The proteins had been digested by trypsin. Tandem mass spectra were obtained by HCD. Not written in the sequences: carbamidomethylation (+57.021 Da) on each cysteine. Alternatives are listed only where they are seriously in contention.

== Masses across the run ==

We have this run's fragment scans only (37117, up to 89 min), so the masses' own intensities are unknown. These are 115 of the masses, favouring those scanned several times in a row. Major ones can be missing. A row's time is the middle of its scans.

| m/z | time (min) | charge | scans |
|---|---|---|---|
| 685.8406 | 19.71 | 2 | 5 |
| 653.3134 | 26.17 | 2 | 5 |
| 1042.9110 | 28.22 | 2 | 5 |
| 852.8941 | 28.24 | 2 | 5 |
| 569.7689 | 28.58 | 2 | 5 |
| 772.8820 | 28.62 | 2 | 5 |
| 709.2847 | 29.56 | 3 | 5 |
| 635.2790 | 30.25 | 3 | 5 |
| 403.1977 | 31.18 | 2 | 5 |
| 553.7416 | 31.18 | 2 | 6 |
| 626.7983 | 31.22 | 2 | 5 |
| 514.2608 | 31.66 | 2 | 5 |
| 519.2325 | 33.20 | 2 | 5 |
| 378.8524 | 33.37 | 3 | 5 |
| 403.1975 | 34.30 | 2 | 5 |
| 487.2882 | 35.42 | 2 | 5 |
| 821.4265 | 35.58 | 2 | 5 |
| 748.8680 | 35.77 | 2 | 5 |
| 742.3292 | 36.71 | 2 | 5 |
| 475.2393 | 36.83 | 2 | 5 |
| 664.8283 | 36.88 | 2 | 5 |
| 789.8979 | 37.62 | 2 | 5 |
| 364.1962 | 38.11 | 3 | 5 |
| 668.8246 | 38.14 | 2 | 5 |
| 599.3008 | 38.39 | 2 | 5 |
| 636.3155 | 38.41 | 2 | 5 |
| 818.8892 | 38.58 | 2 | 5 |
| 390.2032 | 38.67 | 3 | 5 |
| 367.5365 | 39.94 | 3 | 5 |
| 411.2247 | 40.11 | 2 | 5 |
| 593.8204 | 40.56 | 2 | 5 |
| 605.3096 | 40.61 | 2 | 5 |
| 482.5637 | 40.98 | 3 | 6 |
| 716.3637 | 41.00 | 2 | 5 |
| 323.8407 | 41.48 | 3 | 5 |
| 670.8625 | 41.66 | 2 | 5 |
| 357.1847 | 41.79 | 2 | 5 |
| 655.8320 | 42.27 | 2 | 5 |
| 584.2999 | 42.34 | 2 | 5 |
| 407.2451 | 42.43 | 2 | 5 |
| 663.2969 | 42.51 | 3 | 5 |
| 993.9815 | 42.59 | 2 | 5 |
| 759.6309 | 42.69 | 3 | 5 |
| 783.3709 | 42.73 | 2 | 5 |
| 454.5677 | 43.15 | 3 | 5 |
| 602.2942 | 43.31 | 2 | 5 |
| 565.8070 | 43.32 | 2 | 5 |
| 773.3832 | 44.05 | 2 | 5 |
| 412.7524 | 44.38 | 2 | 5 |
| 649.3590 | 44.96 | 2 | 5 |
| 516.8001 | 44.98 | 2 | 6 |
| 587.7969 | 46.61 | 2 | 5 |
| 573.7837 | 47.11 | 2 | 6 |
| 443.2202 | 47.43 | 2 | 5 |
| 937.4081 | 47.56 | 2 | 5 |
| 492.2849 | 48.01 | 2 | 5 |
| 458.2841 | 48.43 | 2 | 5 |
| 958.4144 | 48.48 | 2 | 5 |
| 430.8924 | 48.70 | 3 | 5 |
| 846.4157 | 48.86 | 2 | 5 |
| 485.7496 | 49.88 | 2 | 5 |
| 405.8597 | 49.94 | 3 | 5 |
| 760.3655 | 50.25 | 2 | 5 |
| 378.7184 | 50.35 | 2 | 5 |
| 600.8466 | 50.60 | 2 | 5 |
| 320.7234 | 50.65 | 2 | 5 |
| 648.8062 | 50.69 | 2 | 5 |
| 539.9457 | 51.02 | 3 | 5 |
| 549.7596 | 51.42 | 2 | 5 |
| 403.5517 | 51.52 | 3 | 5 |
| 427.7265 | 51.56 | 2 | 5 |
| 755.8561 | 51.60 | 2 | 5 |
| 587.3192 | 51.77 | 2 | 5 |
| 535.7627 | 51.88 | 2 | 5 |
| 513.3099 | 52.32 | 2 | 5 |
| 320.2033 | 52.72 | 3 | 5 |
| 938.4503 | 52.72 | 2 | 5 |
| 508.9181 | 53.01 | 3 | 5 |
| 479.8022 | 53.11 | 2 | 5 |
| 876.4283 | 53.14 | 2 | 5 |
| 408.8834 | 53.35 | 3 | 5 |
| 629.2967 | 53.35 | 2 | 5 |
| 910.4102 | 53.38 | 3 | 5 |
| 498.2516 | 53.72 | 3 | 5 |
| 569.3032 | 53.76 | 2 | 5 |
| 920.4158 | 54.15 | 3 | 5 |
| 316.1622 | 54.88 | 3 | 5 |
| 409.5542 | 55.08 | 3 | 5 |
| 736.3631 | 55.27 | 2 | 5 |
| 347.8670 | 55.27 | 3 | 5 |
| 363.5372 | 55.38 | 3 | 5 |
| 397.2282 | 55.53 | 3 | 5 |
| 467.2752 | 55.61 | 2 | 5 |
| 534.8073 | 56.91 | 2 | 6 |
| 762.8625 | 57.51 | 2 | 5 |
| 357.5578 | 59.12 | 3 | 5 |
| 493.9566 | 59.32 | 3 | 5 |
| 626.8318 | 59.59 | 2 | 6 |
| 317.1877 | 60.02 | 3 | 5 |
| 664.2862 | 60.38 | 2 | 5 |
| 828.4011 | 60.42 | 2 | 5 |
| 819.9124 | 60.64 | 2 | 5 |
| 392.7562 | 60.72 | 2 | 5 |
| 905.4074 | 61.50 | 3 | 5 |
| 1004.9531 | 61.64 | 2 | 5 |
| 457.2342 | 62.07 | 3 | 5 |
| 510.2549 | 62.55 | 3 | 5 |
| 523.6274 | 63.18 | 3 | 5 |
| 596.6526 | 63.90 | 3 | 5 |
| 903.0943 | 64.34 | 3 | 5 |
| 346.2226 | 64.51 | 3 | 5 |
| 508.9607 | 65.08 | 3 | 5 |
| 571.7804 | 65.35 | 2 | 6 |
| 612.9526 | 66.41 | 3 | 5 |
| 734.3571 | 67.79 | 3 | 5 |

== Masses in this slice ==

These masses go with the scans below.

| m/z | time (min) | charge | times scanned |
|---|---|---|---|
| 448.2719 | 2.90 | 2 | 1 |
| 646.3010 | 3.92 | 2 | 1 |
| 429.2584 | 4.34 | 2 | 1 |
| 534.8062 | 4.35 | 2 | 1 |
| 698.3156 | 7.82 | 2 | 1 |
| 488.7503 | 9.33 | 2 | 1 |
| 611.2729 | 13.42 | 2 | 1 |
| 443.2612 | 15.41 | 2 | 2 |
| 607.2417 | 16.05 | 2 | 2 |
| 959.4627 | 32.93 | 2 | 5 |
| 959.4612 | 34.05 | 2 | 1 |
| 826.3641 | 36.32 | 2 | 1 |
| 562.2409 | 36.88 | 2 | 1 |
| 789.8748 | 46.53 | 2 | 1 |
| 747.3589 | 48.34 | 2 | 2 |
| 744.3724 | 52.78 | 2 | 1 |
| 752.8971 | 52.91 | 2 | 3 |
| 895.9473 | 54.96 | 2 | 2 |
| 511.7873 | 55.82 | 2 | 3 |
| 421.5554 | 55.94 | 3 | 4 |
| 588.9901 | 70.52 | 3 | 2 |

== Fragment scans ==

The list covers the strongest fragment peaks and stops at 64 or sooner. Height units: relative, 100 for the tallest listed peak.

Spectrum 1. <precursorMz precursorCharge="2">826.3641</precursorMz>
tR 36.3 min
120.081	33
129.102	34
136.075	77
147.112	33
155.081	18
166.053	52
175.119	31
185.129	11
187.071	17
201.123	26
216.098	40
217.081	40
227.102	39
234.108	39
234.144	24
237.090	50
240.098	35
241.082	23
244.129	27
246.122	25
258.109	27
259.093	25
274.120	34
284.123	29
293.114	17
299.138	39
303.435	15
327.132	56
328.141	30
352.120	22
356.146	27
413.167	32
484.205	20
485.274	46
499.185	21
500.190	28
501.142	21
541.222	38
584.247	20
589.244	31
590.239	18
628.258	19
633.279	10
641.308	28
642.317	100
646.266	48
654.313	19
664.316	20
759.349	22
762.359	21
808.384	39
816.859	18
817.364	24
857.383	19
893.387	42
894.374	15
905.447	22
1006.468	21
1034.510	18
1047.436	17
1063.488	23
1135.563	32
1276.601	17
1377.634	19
Peptide call: unknown

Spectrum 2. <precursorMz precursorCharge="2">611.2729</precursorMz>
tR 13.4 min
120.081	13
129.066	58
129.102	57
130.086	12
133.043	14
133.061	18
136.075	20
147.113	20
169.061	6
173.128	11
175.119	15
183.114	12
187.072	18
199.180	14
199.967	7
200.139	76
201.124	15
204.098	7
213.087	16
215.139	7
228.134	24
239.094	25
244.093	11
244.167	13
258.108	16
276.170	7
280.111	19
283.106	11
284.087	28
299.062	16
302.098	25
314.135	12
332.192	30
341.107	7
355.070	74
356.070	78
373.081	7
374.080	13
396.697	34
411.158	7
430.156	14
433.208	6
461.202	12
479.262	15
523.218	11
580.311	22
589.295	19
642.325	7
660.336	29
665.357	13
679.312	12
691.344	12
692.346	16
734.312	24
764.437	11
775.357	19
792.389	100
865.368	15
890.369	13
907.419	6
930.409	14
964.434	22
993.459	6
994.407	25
Peptide call: GAEGDPDTFKAN, probability 0.99
Assigned peaks: 792.389 y7; 129.066 b2; 396.697 y7^2; 332.192 y3; 660.336 PDTFKA internal; 284.087 EGD-H2O internal; 302.098 EGD internal; 580.311 y5; 964.434 y9; 775.357 y7-NH3; 589.295 PDTFK internal; 187.072 y2-NH3; 133.061 y1; 258.108 b3; 479.262 y4; 430.156 b5; 120.081 immonium F; 461.202 PDTF internal; 314.135 PDT internal; 204.098 y2; 907.419 y8

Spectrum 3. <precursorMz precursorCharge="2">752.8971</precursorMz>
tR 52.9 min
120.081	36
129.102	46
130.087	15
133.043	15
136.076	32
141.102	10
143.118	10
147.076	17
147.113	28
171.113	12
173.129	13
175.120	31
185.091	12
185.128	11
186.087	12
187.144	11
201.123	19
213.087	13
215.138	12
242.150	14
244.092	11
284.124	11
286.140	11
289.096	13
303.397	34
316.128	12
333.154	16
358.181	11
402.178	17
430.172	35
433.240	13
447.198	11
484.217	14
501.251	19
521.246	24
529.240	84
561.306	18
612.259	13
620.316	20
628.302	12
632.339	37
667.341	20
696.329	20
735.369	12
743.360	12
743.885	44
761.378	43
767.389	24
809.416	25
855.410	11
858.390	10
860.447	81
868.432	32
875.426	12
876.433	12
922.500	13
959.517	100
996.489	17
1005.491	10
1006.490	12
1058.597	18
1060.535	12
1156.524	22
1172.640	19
Peptide call: QGFNVVVEAGAGTGAK, probability 0.90
Assigned peaks: 959.517 y11; 529.240 b5-NH3; 860.447 y10; 129.102 y1-H2O; 743.885 parent-H2O^2; 761.378 y9; 632.339 y8; 120.081 immonium F; 430.172 b4-NH3; 147.113 y1; 1172.640 y13; 201.123 y2-NH3; 561.306 y7; 333.154 b3; 130.087 y1-NH3; 433.240 y5; 316.128 b3-NH3; 743.360 y9-H2O; 628.302 b6-NH3; 186.087 b2; 447.198 b4

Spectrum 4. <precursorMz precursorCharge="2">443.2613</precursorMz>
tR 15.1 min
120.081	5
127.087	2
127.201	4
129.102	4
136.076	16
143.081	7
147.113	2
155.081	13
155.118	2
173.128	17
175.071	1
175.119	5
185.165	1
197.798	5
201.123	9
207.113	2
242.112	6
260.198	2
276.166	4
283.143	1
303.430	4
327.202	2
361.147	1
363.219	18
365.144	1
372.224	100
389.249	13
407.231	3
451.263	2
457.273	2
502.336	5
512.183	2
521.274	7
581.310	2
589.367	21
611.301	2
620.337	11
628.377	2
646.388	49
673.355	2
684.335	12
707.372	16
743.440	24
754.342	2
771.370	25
Peptide call: AAPGSIITR, probability 0.99
Assigned peaks: 372.224 y7^2; 646.388 y6; 743.440 y7; 589.367 y5; 363.219 y7-H2O^2; 389.249 y3; 155.081 PG internal; 143.081 b2; 242.112 PGS internal; 175.119 y1; 502.336 y4; 276.166 y2; 127.087 PG-CO internal; 628.377 y6-H2O
Probably mixed in: LSYNM(ox)LK, charge 2, m/z 442.73; its peaks: 147.113 y1; 201.123 b2; 260.198 y2; 407.231 y3; 521.274 y4; 684.335 y5; 771.370 y6

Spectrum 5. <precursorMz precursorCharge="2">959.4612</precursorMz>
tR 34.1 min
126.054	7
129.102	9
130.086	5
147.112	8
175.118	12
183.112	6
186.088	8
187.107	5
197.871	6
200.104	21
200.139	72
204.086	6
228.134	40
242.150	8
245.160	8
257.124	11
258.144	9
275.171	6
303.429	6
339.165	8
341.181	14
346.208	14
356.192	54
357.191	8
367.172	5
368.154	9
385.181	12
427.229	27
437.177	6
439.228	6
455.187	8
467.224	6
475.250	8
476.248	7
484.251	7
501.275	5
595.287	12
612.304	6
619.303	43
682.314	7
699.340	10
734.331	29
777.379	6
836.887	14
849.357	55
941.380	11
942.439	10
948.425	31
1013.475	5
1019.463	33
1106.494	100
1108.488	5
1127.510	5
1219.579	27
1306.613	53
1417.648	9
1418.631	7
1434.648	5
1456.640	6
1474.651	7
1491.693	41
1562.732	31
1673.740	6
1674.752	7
Peptide call: NIQAGQSISAVDDGSEAQK, probability 0.99
Assigned peaks: 1106.494 y11; 200.139 a2; 849.357 y8; 356.192 b3; 1306.613 y13; 619.303 y6; 1491.693 y15; 228.134 b2; 1019.463 y10; 948.425 y9; 1562.732 y16; 734.331 y7; 427.229 b4; 1219.579 y12; 200.104 QA internal; 346.208 y3; 836.887 y17-H2O^2; 595.287 b6-NH3; 385.181 QAGQ internal; 257.124 QAG internal; 699.340 b7; 258.144 y2-NH3; 1417.648 y14-NH3; 129.102 y1-H2O; 186.088 GQ internal; 242.150 IQ internal; 147.112 y1; 339.165 b3-NH3; 475.250 y4; 484.251 b5; 682.314 b7-NH3; 1474.651 y15-NH3; 275.171 y2; 612.304 b6; 467.224 b5-NH3; 130.086 y1-NH3

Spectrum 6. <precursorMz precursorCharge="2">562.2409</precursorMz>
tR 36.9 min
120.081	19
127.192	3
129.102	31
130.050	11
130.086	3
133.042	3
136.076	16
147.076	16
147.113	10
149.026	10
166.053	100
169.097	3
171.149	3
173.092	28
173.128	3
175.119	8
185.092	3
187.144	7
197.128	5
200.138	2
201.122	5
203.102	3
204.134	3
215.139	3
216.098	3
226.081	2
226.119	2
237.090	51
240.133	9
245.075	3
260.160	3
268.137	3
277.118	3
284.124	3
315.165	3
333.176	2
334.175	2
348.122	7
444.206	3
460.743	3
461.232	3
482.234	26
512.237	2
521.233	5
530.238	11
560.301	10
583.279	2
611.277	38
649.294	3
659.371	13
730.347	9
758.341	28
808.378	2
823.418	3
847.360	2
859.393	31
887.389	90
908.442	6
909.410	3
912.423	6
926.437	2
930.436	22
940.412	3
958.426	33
Peptide call: (pyro)-QRVDEFEAM(ox), probability 0.99
Assigned peaks: 166.053 y1; 887.389 b7; 237.090 y2; 611.277 b5; 958.426 b8; 859.393 a7; 173.092 y2-CH4SO; 758.341 b6; 482.234 b4; 930.436 a8; 120.081 immonium F; 530.238 parent-CH4SO^2; 730.347 a6; 348.122 y3-H2O; 940.412 b8-H2O; 268.137 b2; 245.075 DE internal; 277.118 EF internal; 583.279 a5

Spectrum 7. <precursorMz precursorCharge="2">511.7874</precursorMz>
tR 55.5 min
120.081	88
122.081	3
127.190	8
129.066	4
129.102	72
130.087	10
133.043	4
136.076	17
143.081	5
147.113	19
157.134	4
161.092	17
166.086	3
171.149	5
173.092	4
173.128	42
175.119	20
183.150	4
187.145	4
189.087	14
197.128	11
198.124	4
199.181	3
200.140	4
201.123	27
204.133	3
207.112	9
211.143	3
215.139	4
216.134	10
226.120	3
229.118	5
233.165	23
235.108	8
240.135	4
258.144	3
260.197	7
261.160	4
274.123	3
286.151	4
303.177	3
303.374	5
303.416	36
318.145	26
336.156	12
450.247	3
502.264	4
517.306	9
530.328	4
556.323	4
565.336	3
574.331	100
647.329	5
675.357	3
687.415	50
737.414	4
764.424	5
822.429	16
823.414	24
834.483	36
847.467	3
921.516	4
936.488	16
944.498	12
Peptide call: TSFIGTLQR, probability 0.99
Assigned peaks: 574.331 y5; 120.081 immonium F; 687.415 y6; 834.483 y7; 318.145 b3-H2O; 233.165 FI-CO internal; 175.119 y1; 161.092 a2; 189.087 b2; 336.156 b3; 197.128 TL-H2O internal; 517.306 y4; 207.112 SF-CO internal; 235.108 SF internal; 215.139 TL internal; 556.323 y5-H2O; 921.516 y8; 261.160 FI internal; 187.145 TL-CO internal; 286.151 y2-NH3; 303.177 y2

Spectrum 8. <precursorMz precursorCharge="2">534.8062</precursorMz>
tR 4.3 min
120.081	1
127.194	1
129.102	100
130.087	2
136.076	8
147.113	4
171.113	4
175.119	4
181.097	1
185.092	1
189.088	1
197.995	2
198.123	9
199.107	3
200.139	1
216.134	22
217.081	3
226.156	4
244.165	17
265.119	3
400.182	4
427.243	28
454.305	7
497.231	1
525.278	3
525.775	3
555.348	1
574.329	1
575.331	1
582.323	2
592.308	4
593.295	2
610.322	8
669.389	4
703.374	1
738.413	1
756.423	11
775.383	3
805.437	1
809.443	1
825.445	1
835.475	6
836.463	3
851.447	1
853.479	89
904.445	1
Peptide call: SKPSNTPLPK, probability 0.99
Assigned peaks: 129.102 y1-H2O; 853.479 y8; 427.243 y8^2; 216.134 b2; 244.165 y2; 756.423 y7; 198.123 b2-H2O; 610.322 PSNTPL internal; 454.305 y4; 835.475 y8-H2O; 669.389 y6; 147.113 y1; 400.182 PSNT internal; 226.156 y2-H2O; 199.107 b2-NH3; 130.087 y1-NH3; 825.445 b8; 497.231 b5-NH3; 185.092 PS internal; 738.413 y7-H2O; 555.348 y5

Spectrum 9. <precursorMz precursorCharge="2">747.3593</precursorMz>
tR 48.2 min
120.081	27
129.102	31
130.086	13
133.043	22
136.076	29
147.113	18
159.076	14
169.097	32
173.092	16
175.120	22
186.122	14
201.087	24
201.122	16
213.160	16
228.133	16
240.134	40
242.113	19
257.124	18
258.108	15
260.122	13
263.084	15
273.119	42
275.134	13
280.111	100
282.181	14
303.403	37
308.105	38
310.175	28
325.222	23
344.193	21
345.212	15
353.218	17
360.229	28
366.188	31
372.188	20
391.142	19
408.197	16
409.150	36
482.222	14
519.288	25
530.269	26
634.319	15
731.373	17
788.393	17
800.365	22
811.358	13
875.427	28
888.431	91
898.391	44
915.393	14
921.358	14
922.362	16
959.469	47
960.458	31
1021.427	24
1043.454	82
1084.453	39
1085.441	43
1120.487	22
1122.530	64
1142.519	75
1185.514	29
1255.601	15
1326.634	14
Peptide call: SANVYAPFNGPNSR, probability 0.99
Assigned peaks: 888.431 y8; 1122.530 y10; 959.469 y9; 273.119 b3; 136.076 immonium Y; 120.081 immonium F; 530.269 y5; 175.120 y1; 344.193 a4; 372.188 b4; 159.076 b2

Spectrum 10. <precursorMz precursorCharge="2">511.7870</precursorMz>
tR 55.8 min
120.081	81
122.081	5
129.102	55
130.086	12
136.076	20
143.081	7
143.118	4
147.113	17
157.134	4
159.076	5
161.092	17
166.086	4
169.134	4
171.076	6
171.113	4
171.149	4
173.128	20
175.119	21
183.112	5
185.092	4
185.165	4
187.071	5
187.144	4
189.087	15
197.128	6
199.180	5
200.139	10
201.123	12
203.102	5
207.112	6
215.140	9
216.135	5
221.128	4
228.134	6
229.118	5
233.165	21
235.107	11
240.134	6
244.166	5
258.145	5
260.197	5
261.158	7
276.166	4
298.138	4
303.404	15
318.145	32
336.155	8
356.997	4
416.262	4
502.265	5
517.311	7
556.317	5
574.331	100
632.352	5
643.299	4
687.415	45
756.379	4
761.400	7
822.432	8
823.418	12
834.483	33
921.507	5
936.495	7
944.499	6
The same precursor as scan 7 and at about the same time. Recurring here: scan 7's b2, b3, y1, y4, y5, y6, y7 and y8.
Peptide call: TSFIGTLQR, probability 0.99
Assigned peaks: 574.331 y5; 120.081 immonium F; 687.415 y6; 834.483 y7; 318.145 b3-H2O; 175.119 y1; 233.165 FI-CO internal; 161.092 a2; 189.087 b2; 235.107 SF internal; 215.140 TL internal; 336.155 b3; 517.311 y4; 261.158 FI internal; 197.128 TL-H2O internal; 171.076 b2-H2O; 207.112 SF-CO internal; 556.317 y5-H2O; 921.507 y8; 159.076 GT internal; 143.118 IG-CO internal; 416.262 y3; 171.113 IG internal; 187.144 TL-CO internal

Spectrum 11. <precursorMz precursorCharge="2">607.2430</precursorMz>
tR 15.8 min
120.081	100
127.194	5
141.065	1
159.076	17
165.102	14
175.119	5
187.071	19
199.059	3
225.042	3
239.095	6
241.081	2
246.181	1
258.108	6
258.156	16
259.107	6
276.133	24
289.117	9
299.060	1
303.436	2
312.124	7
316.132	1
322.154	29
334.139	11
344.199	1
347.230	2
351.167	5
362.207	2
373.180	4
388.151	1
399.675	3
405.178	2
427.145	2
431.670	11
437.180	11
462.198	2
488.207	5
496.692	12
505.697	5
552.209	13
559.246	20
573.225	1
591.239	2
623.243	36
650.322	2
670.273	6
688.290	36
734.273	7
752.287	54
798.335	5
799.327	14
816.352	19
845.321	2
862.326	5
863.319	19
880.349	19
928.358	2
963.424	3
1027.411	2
Peptide call: DAFQEADDM(ox)R, probability 0.99
Assigned peaks: 120.081 immonium F; 752.287 y6; 688.290 y6-CH4SO; 623.243 y5; 322.154 y2; 276.133 FQ internal; 559.246 y5-CH4SO; 880.349 y7; 816.352 y7-CH4SO; 187.071 b2; 863.319 y7-NH3; 159.076 a2; 258.156 y2-CH4SO; 552.209 y4; 431.670 y7-H2O^2; 437.180 y3; 334.139 b3; 734.273 y6-H2O; 312.124 y5^2; 258.108 QE internal; 488.207 y4-CH4SO; 505.697 y8-NH3^2; 862.326 y7-H2O; 175.119 y1; 373.180 y3-CH4SO; 405.178 FQE internal; 1027.411 y8; 591.239 b5; 462.198 b4; 573.225 b5-H2O; 316.132 b3-H2O

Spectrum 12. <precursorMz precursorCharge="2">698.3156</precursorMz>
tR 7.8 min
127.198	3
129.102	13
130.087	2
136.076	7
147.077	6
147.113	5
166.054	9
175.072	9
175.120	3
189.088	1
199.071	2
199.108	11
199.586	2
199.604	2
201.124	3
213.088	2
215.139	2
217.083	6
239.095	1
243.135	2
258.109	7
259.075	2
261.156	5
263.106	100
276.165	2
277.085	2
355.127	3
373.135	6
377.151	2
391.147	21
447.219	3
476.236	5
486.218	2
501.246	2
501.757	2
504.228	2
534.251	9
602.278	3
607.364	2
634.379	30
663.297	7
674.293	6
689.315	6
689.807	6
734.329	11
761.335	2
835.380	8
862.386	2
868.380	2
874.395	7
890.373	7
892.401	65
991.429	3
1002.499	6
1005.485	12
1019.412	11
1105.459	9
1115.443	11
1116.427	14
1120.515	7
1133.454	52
Peptide call: SSTDIGTAESGEGGK, probability 0.99
Assigned peaks: 892.401 y10; 391.147 b4; 129.102 y1-H2O; 1005.485 y11; 734.329 y8; 534.251 y6; 175.072 b2; 835.380 y9; 1120.515 y12; 663.297 y7; 258.109 b3-H2O; 874.395 y10-H2O; 373.135 b4-H2O; 689.315 parent-H2O^2; 147.077 a2; 689.807 parent-NH3^2; 476.236 a5; 147.113 y1; 261.156 y3; 602.278 y13-H2O^2; 447.219 y5; 130.087 y1-NH3; 486.218 b5-H2O; 504.228 b5; 862.386 b9

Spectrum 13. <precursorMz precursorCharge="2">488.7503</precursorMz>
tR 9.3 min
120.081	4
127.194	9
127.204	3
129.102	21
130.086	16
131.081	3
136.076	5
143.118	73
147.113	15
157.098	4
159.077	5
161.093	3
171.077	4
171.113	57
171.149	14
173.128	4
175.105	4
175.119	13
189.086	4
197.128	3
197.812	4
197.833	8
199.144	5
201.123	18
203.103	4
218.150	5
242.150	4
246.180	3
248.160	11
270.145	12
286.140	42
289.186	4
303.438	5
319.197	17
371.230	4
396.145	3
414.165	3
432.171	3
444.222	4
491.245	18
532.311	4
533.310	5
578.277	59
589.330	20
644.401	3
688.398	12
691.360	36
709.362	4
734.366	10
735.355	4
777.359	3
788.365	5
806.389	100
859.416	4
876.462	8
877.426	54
Peptide call: VADLSGDATK, probability 0.99
Assigned peaks: 806.389 y8; 143.118 a2; 578.277 y6; 171.113 b2; 877.426 y9; 286.140 b3; 691.360 y7; 129.102 y1-H2O; 491.245 y5; 201.123 LS internal; 319.197 y3; 130.086 y1-NH3; 147.113 y1; 248.160 y2; 859.416 y9-H2O; 173.128 LS-CO internal

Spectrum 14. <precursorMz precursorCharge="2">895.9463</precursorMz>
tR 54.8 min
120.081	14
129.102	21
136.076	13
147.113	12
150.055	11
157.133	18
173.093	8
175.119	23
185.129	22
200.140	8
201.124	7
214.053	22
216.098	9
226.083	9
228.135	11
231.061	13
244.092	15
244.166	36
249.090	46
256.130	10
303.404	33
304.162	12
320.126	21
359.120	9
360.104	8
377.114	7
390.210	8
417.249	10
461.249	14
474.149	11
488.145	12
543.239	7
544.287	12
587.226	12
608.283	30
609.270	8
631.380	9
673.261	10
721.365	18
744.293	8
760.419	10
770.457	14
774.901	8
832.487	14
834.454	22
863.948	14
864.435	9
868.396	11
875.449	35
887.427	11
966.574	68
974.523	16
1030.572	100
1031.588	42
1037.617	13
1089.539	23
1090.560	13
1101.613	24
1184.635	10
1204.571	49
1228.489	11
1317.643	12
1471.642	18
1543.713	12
Peptide call: ALENDM(ox)APVLIM(ox)ATNR, probability 0.99
Assigned peaks: 1030.572 y9; 966.574 y9-CH4SO; 608.283 y5; 1101.613 y10; 175.119 y1; 185.129 b2; 834.454 y7; 320.126 M(ox)AT internal; 157.133 a2; 721.365 y6; 863.948 parent-CH4SO^2; 770.457 y7-CH4SO; 461.249 y4; 1037.617 y10-CH4SO; 544.287 y5-CH4SO; 887.427 parent-NH3^2; 359.120 END internal; 744.293 b7-NH3; 390.210 y3; 377.114 NDM(ox) internal; 543.239 b5

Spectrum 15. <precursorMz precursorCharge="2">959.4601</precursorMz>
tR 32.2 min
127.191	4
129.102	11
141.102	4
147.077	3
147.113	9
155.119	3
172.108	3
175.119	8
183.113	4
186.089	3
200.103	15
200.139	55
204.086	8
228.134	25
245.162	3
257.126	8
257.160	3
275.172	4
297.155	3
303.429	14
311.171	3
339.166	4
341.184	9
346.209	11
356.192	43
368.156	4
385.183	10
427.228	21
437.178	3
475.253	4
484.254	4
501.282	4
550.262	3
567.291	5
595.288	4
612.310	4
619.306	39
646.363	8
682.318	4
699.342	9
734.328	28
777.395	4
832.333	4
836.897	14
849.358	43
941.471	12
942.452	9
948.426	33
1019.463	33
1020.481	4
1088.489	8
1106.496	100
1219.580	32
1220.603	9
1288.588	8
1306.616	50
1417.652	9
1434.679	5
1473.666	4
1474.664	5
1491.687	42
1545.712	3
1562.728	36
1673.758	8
Same precursor as scan 5, but 2 min earlier. Recurring here: that scan's y8, y9, y10, y11, y12, y13, y15 and y16.
Peptide call: NIQAGQSISAVDDGSEAQK, probability 0.99
Assigned peaks: 1106.496 y11; 200.139 a2; 1306.616 y13; 849.358 y8; 356.192 b3; 1491.687 y15; 619.306 y6; 1562.728 y16; 948.426 y9; 1019.463 y10; 1219.580 y12; 734.328 y7; 228.134 b2; 427.228 b4; 200.103 QA internal; 836.897 y17-H2O^2; 346.209 y3; 129.102 y1-H2O; 385.183 QAGQ internal; 147.113 y1; 699.342 b7; 1417.652 y14-NH3; 1673.758 y17-NH3; 1088.489 y11-H2O; 257.126 QAG internal; 1288.588 y13-H2O; 1434.679 y14; 1474.664 y15-NH3; 275.172 y2; 475.253 y4; 339.166 b3-NH3; 595.288 b6-NH3; 612.310 b6; 484.254 b5; 832.333 y8-NH3; 682.318 b7-NH3; 1473.666 y15-H2O; 172.108 QA-CO internal; 1545.712 y16-NH3; 257.160 y2-H2O; 186.089 GQ internal

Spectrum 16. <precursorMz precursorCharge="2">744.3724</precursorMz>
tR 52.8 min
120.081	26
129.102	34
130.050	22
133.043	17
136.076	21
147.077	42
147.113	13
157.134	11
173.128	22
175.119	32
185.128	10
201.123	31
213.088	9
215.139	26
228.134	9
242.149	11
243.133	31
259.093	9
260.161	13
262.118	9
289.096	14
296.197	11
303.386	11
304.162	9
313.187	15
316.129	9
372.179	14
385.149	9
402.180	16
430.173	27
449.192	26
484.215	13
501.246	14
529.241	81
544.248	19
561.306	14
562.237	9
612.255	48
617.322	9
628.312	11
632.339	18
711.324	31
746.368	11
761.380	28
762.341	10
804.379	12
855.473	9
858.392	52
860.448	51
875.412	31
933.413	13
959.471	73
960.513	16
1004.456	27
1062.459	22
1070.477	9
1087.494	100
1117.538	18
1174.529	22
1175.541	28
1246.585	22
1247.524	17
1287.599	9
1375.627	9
Peptide call: IAQLEEELEEER, probability 0.90
Assigned peaks: 175.119 y1; 1175.541 y9; 1062.459 y8; 313.187 b3; 933.413 y7; 804.379 y6; 157.134 a2; 185.128 b2; 304.162 y2

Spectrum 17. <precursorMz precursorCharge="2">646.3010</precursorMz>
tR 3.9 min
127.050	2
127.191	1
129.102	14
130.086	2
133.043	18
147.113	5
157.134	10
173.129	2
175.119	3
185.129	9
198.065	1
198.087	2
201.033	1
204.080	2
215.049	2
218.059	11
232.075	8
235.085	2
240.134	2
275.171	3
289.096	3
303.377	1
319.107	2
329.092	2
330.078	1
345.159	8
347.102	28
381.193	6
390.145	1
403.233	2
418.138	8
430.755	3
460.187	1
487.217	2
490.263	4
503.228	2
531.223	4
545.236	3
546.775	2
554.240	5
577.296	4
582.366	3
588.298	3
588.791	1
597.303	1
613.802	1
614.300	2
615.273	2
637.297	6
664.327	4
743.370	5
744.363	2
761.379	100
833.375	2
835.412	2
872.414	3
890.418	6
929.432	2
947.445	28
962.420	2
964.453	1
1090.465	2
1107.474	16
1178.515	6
Peptide call: IACGEPSSSQGAK, probability 0.99
Assigned peaks: 761.379 y8; 347.102 CGE internal; 947.445 y10; 133.043 immonium C(cam); 1107.474 y11; 129.102 y1-H2O; 218.059 CG internal; 157.134 a2; 185.129 b2; 232.075 AC internal; 418.138 ACGE internal; 345.159 b3; 890.418 y9; 1178.515 y12; 637.297 parent-H2O^2; 381.193 y8^2; 147.113 y1; 554.240 y11^2; 743.370 y8-H2O; 664.327 y7; 577.296 y6; 490.263 y5; 531.223 b5; 275.171 y3; 872.414 y9-H2O; 289.096 ACG internal; 545.236 y11-H2O^2; 503.228 a5; 130.086 y1-NH3; 929.432 y10-H2O; 487.217 PSSSQ internal; 204.080 AC-CO internal; 329.092 CGE-H2O internal; 403.233 y4

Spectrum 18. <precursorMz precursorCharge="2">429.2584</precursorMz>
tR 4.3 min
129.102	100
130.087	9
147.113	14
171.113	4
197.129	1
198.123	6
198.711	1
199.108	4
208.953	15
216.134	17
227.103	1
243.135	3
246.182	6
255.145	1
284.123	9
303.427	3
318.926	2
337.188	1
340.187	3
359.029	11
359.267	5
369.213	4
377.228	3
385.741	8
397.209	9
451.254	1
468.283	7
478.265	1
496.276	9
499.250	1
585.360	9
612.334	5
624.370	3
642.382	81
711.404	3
Peptide call: SKGPELVK, probability 0.99
Assigned peaks: 129.102 y1-H2O; 642.382 y6; 216.134 b2; 147.113 y1; 130.087 y1-NH3; 585.360 y5; 284.123 GPE internal; 397.209 GPEL internal; 385.741 y7^2; 198.123 b2-H2O; 246.182 y2; 359.267 y3; 612.334 b6; 199.108 b2-NH3; 711.404 b7; 340.187 PEL internal; 377.228 y7-NH3^2; 624.370 y6-H2O; 243.135 EL internal; 255.145 b3-H2O; 499.250 b5; 227.103 PE internal

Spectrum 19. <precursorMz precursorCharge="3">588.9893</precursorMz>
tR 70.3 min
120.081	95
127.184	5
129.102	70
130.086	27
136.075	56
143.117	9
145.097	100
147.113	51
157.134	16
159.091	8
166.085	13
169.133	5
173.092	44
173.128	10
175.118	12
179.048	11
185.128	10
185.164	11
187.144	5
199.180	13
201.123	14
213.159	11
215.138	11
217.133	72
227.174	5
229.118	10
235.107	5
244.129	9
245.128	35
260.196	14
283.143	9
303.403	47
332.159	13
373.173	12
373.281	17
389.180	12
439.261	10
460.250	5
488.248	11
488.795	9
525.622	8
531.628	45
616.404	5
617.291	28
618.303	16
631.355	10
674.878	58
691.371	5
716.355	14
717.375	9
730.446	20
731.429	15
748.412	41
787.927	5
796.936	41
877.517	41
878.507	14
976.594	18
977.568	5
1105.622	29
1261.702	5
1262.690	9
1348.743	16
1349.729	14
Peptide call: TAPFSGVEVFNKDLLK, probability 0.99
Assigned peaks: 145.097 a2; 120.081 immonium F; 217.133 PF-CO internal; 129.102 y1-H2O; 674.878 y12^2; 147.113 y1; 531.628 y14^3; 173.092 b2; 877.517 y7; 748.412 y13^2; 796.936 y14^2; 245.128 PF internal; 1105.622 y9; 617.291 PFSGVE internal; 130.086 y1-NH3; 730.446 y6; 373.281 y3; 1348.743 y12; 260.196 y2; 201.123 VE-CO internal; 332.159 PFS internal; 199.180 LL-CO internal; 373.173 SGVE internal; 389.180 PFSG internal; 488.248 PFSGV internal; 631.355 y11^2; 229.118 VE internal; 439.261 y7^2; 488.795 y8^2; 244.129 KD internal; 227.174 LL internal; 187.144 y3^2; 787.927 y14-H2O^2; 616.404 y5; 1261.702 y11; 235.107 FS internal

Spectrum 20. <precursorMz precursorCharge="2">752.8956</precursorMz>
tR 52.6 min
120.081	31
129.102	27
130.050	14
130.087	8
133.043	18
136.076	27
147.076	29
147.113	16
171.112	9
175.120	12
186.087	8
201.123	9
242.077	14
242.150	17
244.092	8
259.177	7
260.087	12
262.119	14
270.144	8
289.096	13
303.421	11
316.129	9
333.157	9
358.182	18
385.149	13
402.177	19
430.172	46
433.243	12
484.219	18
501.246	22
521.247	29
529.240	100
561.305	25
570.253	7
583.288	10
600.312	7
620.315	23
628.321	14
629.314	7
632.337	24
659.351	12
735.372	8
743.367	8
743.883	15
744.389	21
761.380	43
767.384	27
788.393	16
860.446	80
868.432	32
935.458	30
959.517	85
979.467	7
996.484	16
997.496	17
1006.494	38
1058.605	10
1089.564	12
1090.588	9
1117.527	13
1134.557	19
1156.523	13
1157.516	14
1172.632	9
The same precursor as scan 3 and at about the same time. Recurring here: that scan's y1, y5, y7, y8, y9, y10, y11 and y13.
Peptide call: QGFNVVVEAGAGTGAK, probability 0.99
Assigned peaks: 529.240 b5-NH3; 959.517 y11; 860.446 y10; 430.172 b4-NH3; 761.380 y9; 120.081 immonium F; 129.102 y1-H2O; 561.305 y7; 632.337 y8; 744.389 parent-H2O^2 13C; 147.113 y1; 743.883 parent-H2O^2; 262.119 FN internal; 433.243 y5; 316.129 b3-NH3; 201.123 y2-NH3; 1172.632 y13; 333.157 b3; 186.087 b2; 743.367 y9-H2O; 130.087 y1-NH3

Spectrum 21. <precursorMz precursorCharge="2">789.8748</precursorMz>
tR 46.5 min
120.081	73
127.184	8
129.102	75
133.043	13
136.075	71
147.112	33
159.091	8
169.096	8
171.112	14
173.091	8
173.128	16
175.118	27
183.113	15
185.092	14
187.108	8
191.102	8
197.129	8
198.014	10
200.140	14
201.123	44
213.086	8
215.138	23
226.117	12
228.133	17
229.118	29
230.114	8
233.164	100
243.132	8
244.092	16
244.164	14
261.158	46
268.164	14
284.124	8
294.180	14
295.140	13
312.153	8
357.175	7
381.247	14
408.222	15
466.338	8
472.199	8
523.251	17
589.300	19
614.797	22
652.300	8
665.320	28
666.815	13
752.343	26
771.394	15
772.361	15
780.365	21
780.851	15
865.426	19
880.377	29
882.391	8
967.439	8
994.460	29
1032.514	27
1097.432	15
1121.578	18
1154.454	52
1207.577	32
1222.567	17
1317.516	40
Peptide call: VEQDIELSPEEYK, probability 0.90
Assigned peaks: 129.102 y1-H2O; 136.075 immonium Y; 201.123 a2; 147.112 y1; 994.460 y8; 229.118 b2; 665.320 y5; 752.343 y6; 865.426 y7; 1222.567 y10; 666.815 y11-H2O^2; 472.199 b4; 357.175 b3

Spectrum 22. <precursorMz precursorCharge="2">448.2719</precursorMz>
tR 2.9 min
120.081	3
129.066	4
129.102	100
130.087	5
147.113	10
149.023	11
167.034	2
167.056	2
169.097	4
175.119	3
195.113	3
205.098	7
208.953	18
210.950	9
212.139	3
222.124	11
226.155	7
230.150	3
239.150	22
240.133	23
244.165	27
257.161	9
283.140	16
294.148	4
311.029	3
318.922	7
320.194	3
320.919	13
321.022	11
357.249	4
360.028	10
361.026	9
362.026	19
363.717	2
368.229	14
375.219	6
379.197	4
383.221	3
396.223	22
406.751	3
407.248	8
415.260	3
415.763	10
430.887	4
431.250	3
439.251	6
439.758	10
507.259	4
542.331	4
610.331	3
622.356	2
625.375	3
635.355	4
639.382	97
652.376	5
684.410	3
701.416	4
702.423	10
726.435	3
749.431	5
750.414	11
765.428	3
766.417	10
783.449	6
Peptide call: KQPANLPK, probability 0.99
Assigned peaks: 129.102 y1-H2O; 639.382 y6; 244.165 y2; 240.133 b2-NH3; 239.150 b2-H2O; 396.223 PANL internal; 283.140 PAN internal; 750.414 y7-NH3; 147.113 y1; 439.758 parent-NH3^2; 257.161 b2; 226.155 y2-H2O; 375.219 b7^2; 130.087 y1-NH3; 749.431 b7; 652.376 b6; 357.249 y3; 635.355 b6-NH3; 542.331 y5; 320.194 y6^2; 622.356 y6-NH3

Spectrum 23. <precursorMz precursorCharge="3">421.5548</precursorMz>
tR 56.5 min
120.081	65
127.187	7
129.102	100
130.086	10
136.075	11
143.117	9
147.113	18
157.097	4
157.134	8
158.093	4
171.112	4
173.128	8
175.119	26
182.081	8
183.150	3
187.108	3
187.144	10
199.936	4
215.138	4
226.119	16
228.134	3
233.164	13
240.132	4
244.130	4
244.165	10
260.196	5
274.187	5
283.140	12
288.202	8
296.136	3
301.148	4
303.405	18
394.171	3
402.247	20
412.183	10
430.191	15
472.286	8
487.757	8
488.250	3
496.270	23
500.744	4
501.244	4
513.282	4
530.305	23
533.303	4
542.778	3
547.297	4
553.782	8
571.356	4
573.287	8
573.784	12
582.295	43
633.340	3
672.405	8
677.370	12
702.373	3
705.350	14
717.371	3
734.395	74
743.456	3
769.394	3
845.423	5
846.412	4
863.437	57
Peptide call: VGDKEGFQNLR, probability 0.99
Assigned peaks: 129.102 a2; 734.395 y6; 120.081 immonium F; 863.437 y7; 582.295 y10^2; 175.119 y1; 496.270 y8^2; 530.305 y4; 402.247 y3; 430.191 GDKE internal; 677.370 y5; 573.784 y10-NH3^2; 553.782 y9^2; 487.757 y8-NH3^2; 288.202 y2; 573.287 y10-H2O^2; 845.423 y7-H2O; 846.412 y7-NH3; 244.130 a3; 158.093 y1-NH3; 157.097 b2; 301.148 GDK internal; 513.282 y4-NH3; 228.134 NL internal; 717.371 y6-NH3

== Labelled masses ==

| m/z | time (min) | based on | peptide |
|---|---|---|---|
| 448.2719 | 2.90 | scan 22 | KQPANLPK |
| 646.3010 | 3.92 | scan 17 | IACGEPSSSQGAK |
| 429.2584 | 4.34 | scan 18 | SKGPELVK |
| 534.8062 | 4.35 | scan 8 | SKPSNTPLPK |
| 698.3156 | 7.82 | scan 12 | SSTDIGTAESGEGGK |
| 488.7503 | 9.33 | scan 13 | VADLSGDATK |
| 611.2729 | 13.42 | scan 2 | GAEGDPDTFKAN |
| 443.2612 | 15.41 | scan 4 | AAPGSIITR |
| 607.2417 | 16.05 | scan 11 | DAFQEADDM(ox)R |
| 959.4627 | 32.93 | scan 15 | NIQAGQSISAVDDGSEAQK |
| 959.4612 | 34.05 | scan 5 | NIQAGQSISAVDDGSEAQK |
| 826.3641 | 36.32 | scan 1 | no label |
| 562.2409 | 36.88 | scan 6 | (pyro)-QRVDEFEAM(ox) |
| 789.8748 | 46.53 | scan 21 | VEQDIELSPEEYK |
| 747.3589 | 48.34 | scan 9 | SANVYAPFNGPNSR |
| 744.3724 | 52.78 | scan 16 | IAQLEEELEEER |
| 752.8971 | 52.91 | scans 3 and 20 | QGFNVVVEAGAGTGAK |
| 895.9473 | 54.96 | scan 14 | ALENDM(ox)APVLIM(ox)ATNR |
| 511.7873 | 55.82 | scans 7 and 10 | TSFIGTLQR |
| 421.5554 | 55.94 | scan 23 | VGDKEGFQNLR |
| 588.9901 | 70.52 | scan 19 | TAPFSGVEVFNKDLLK |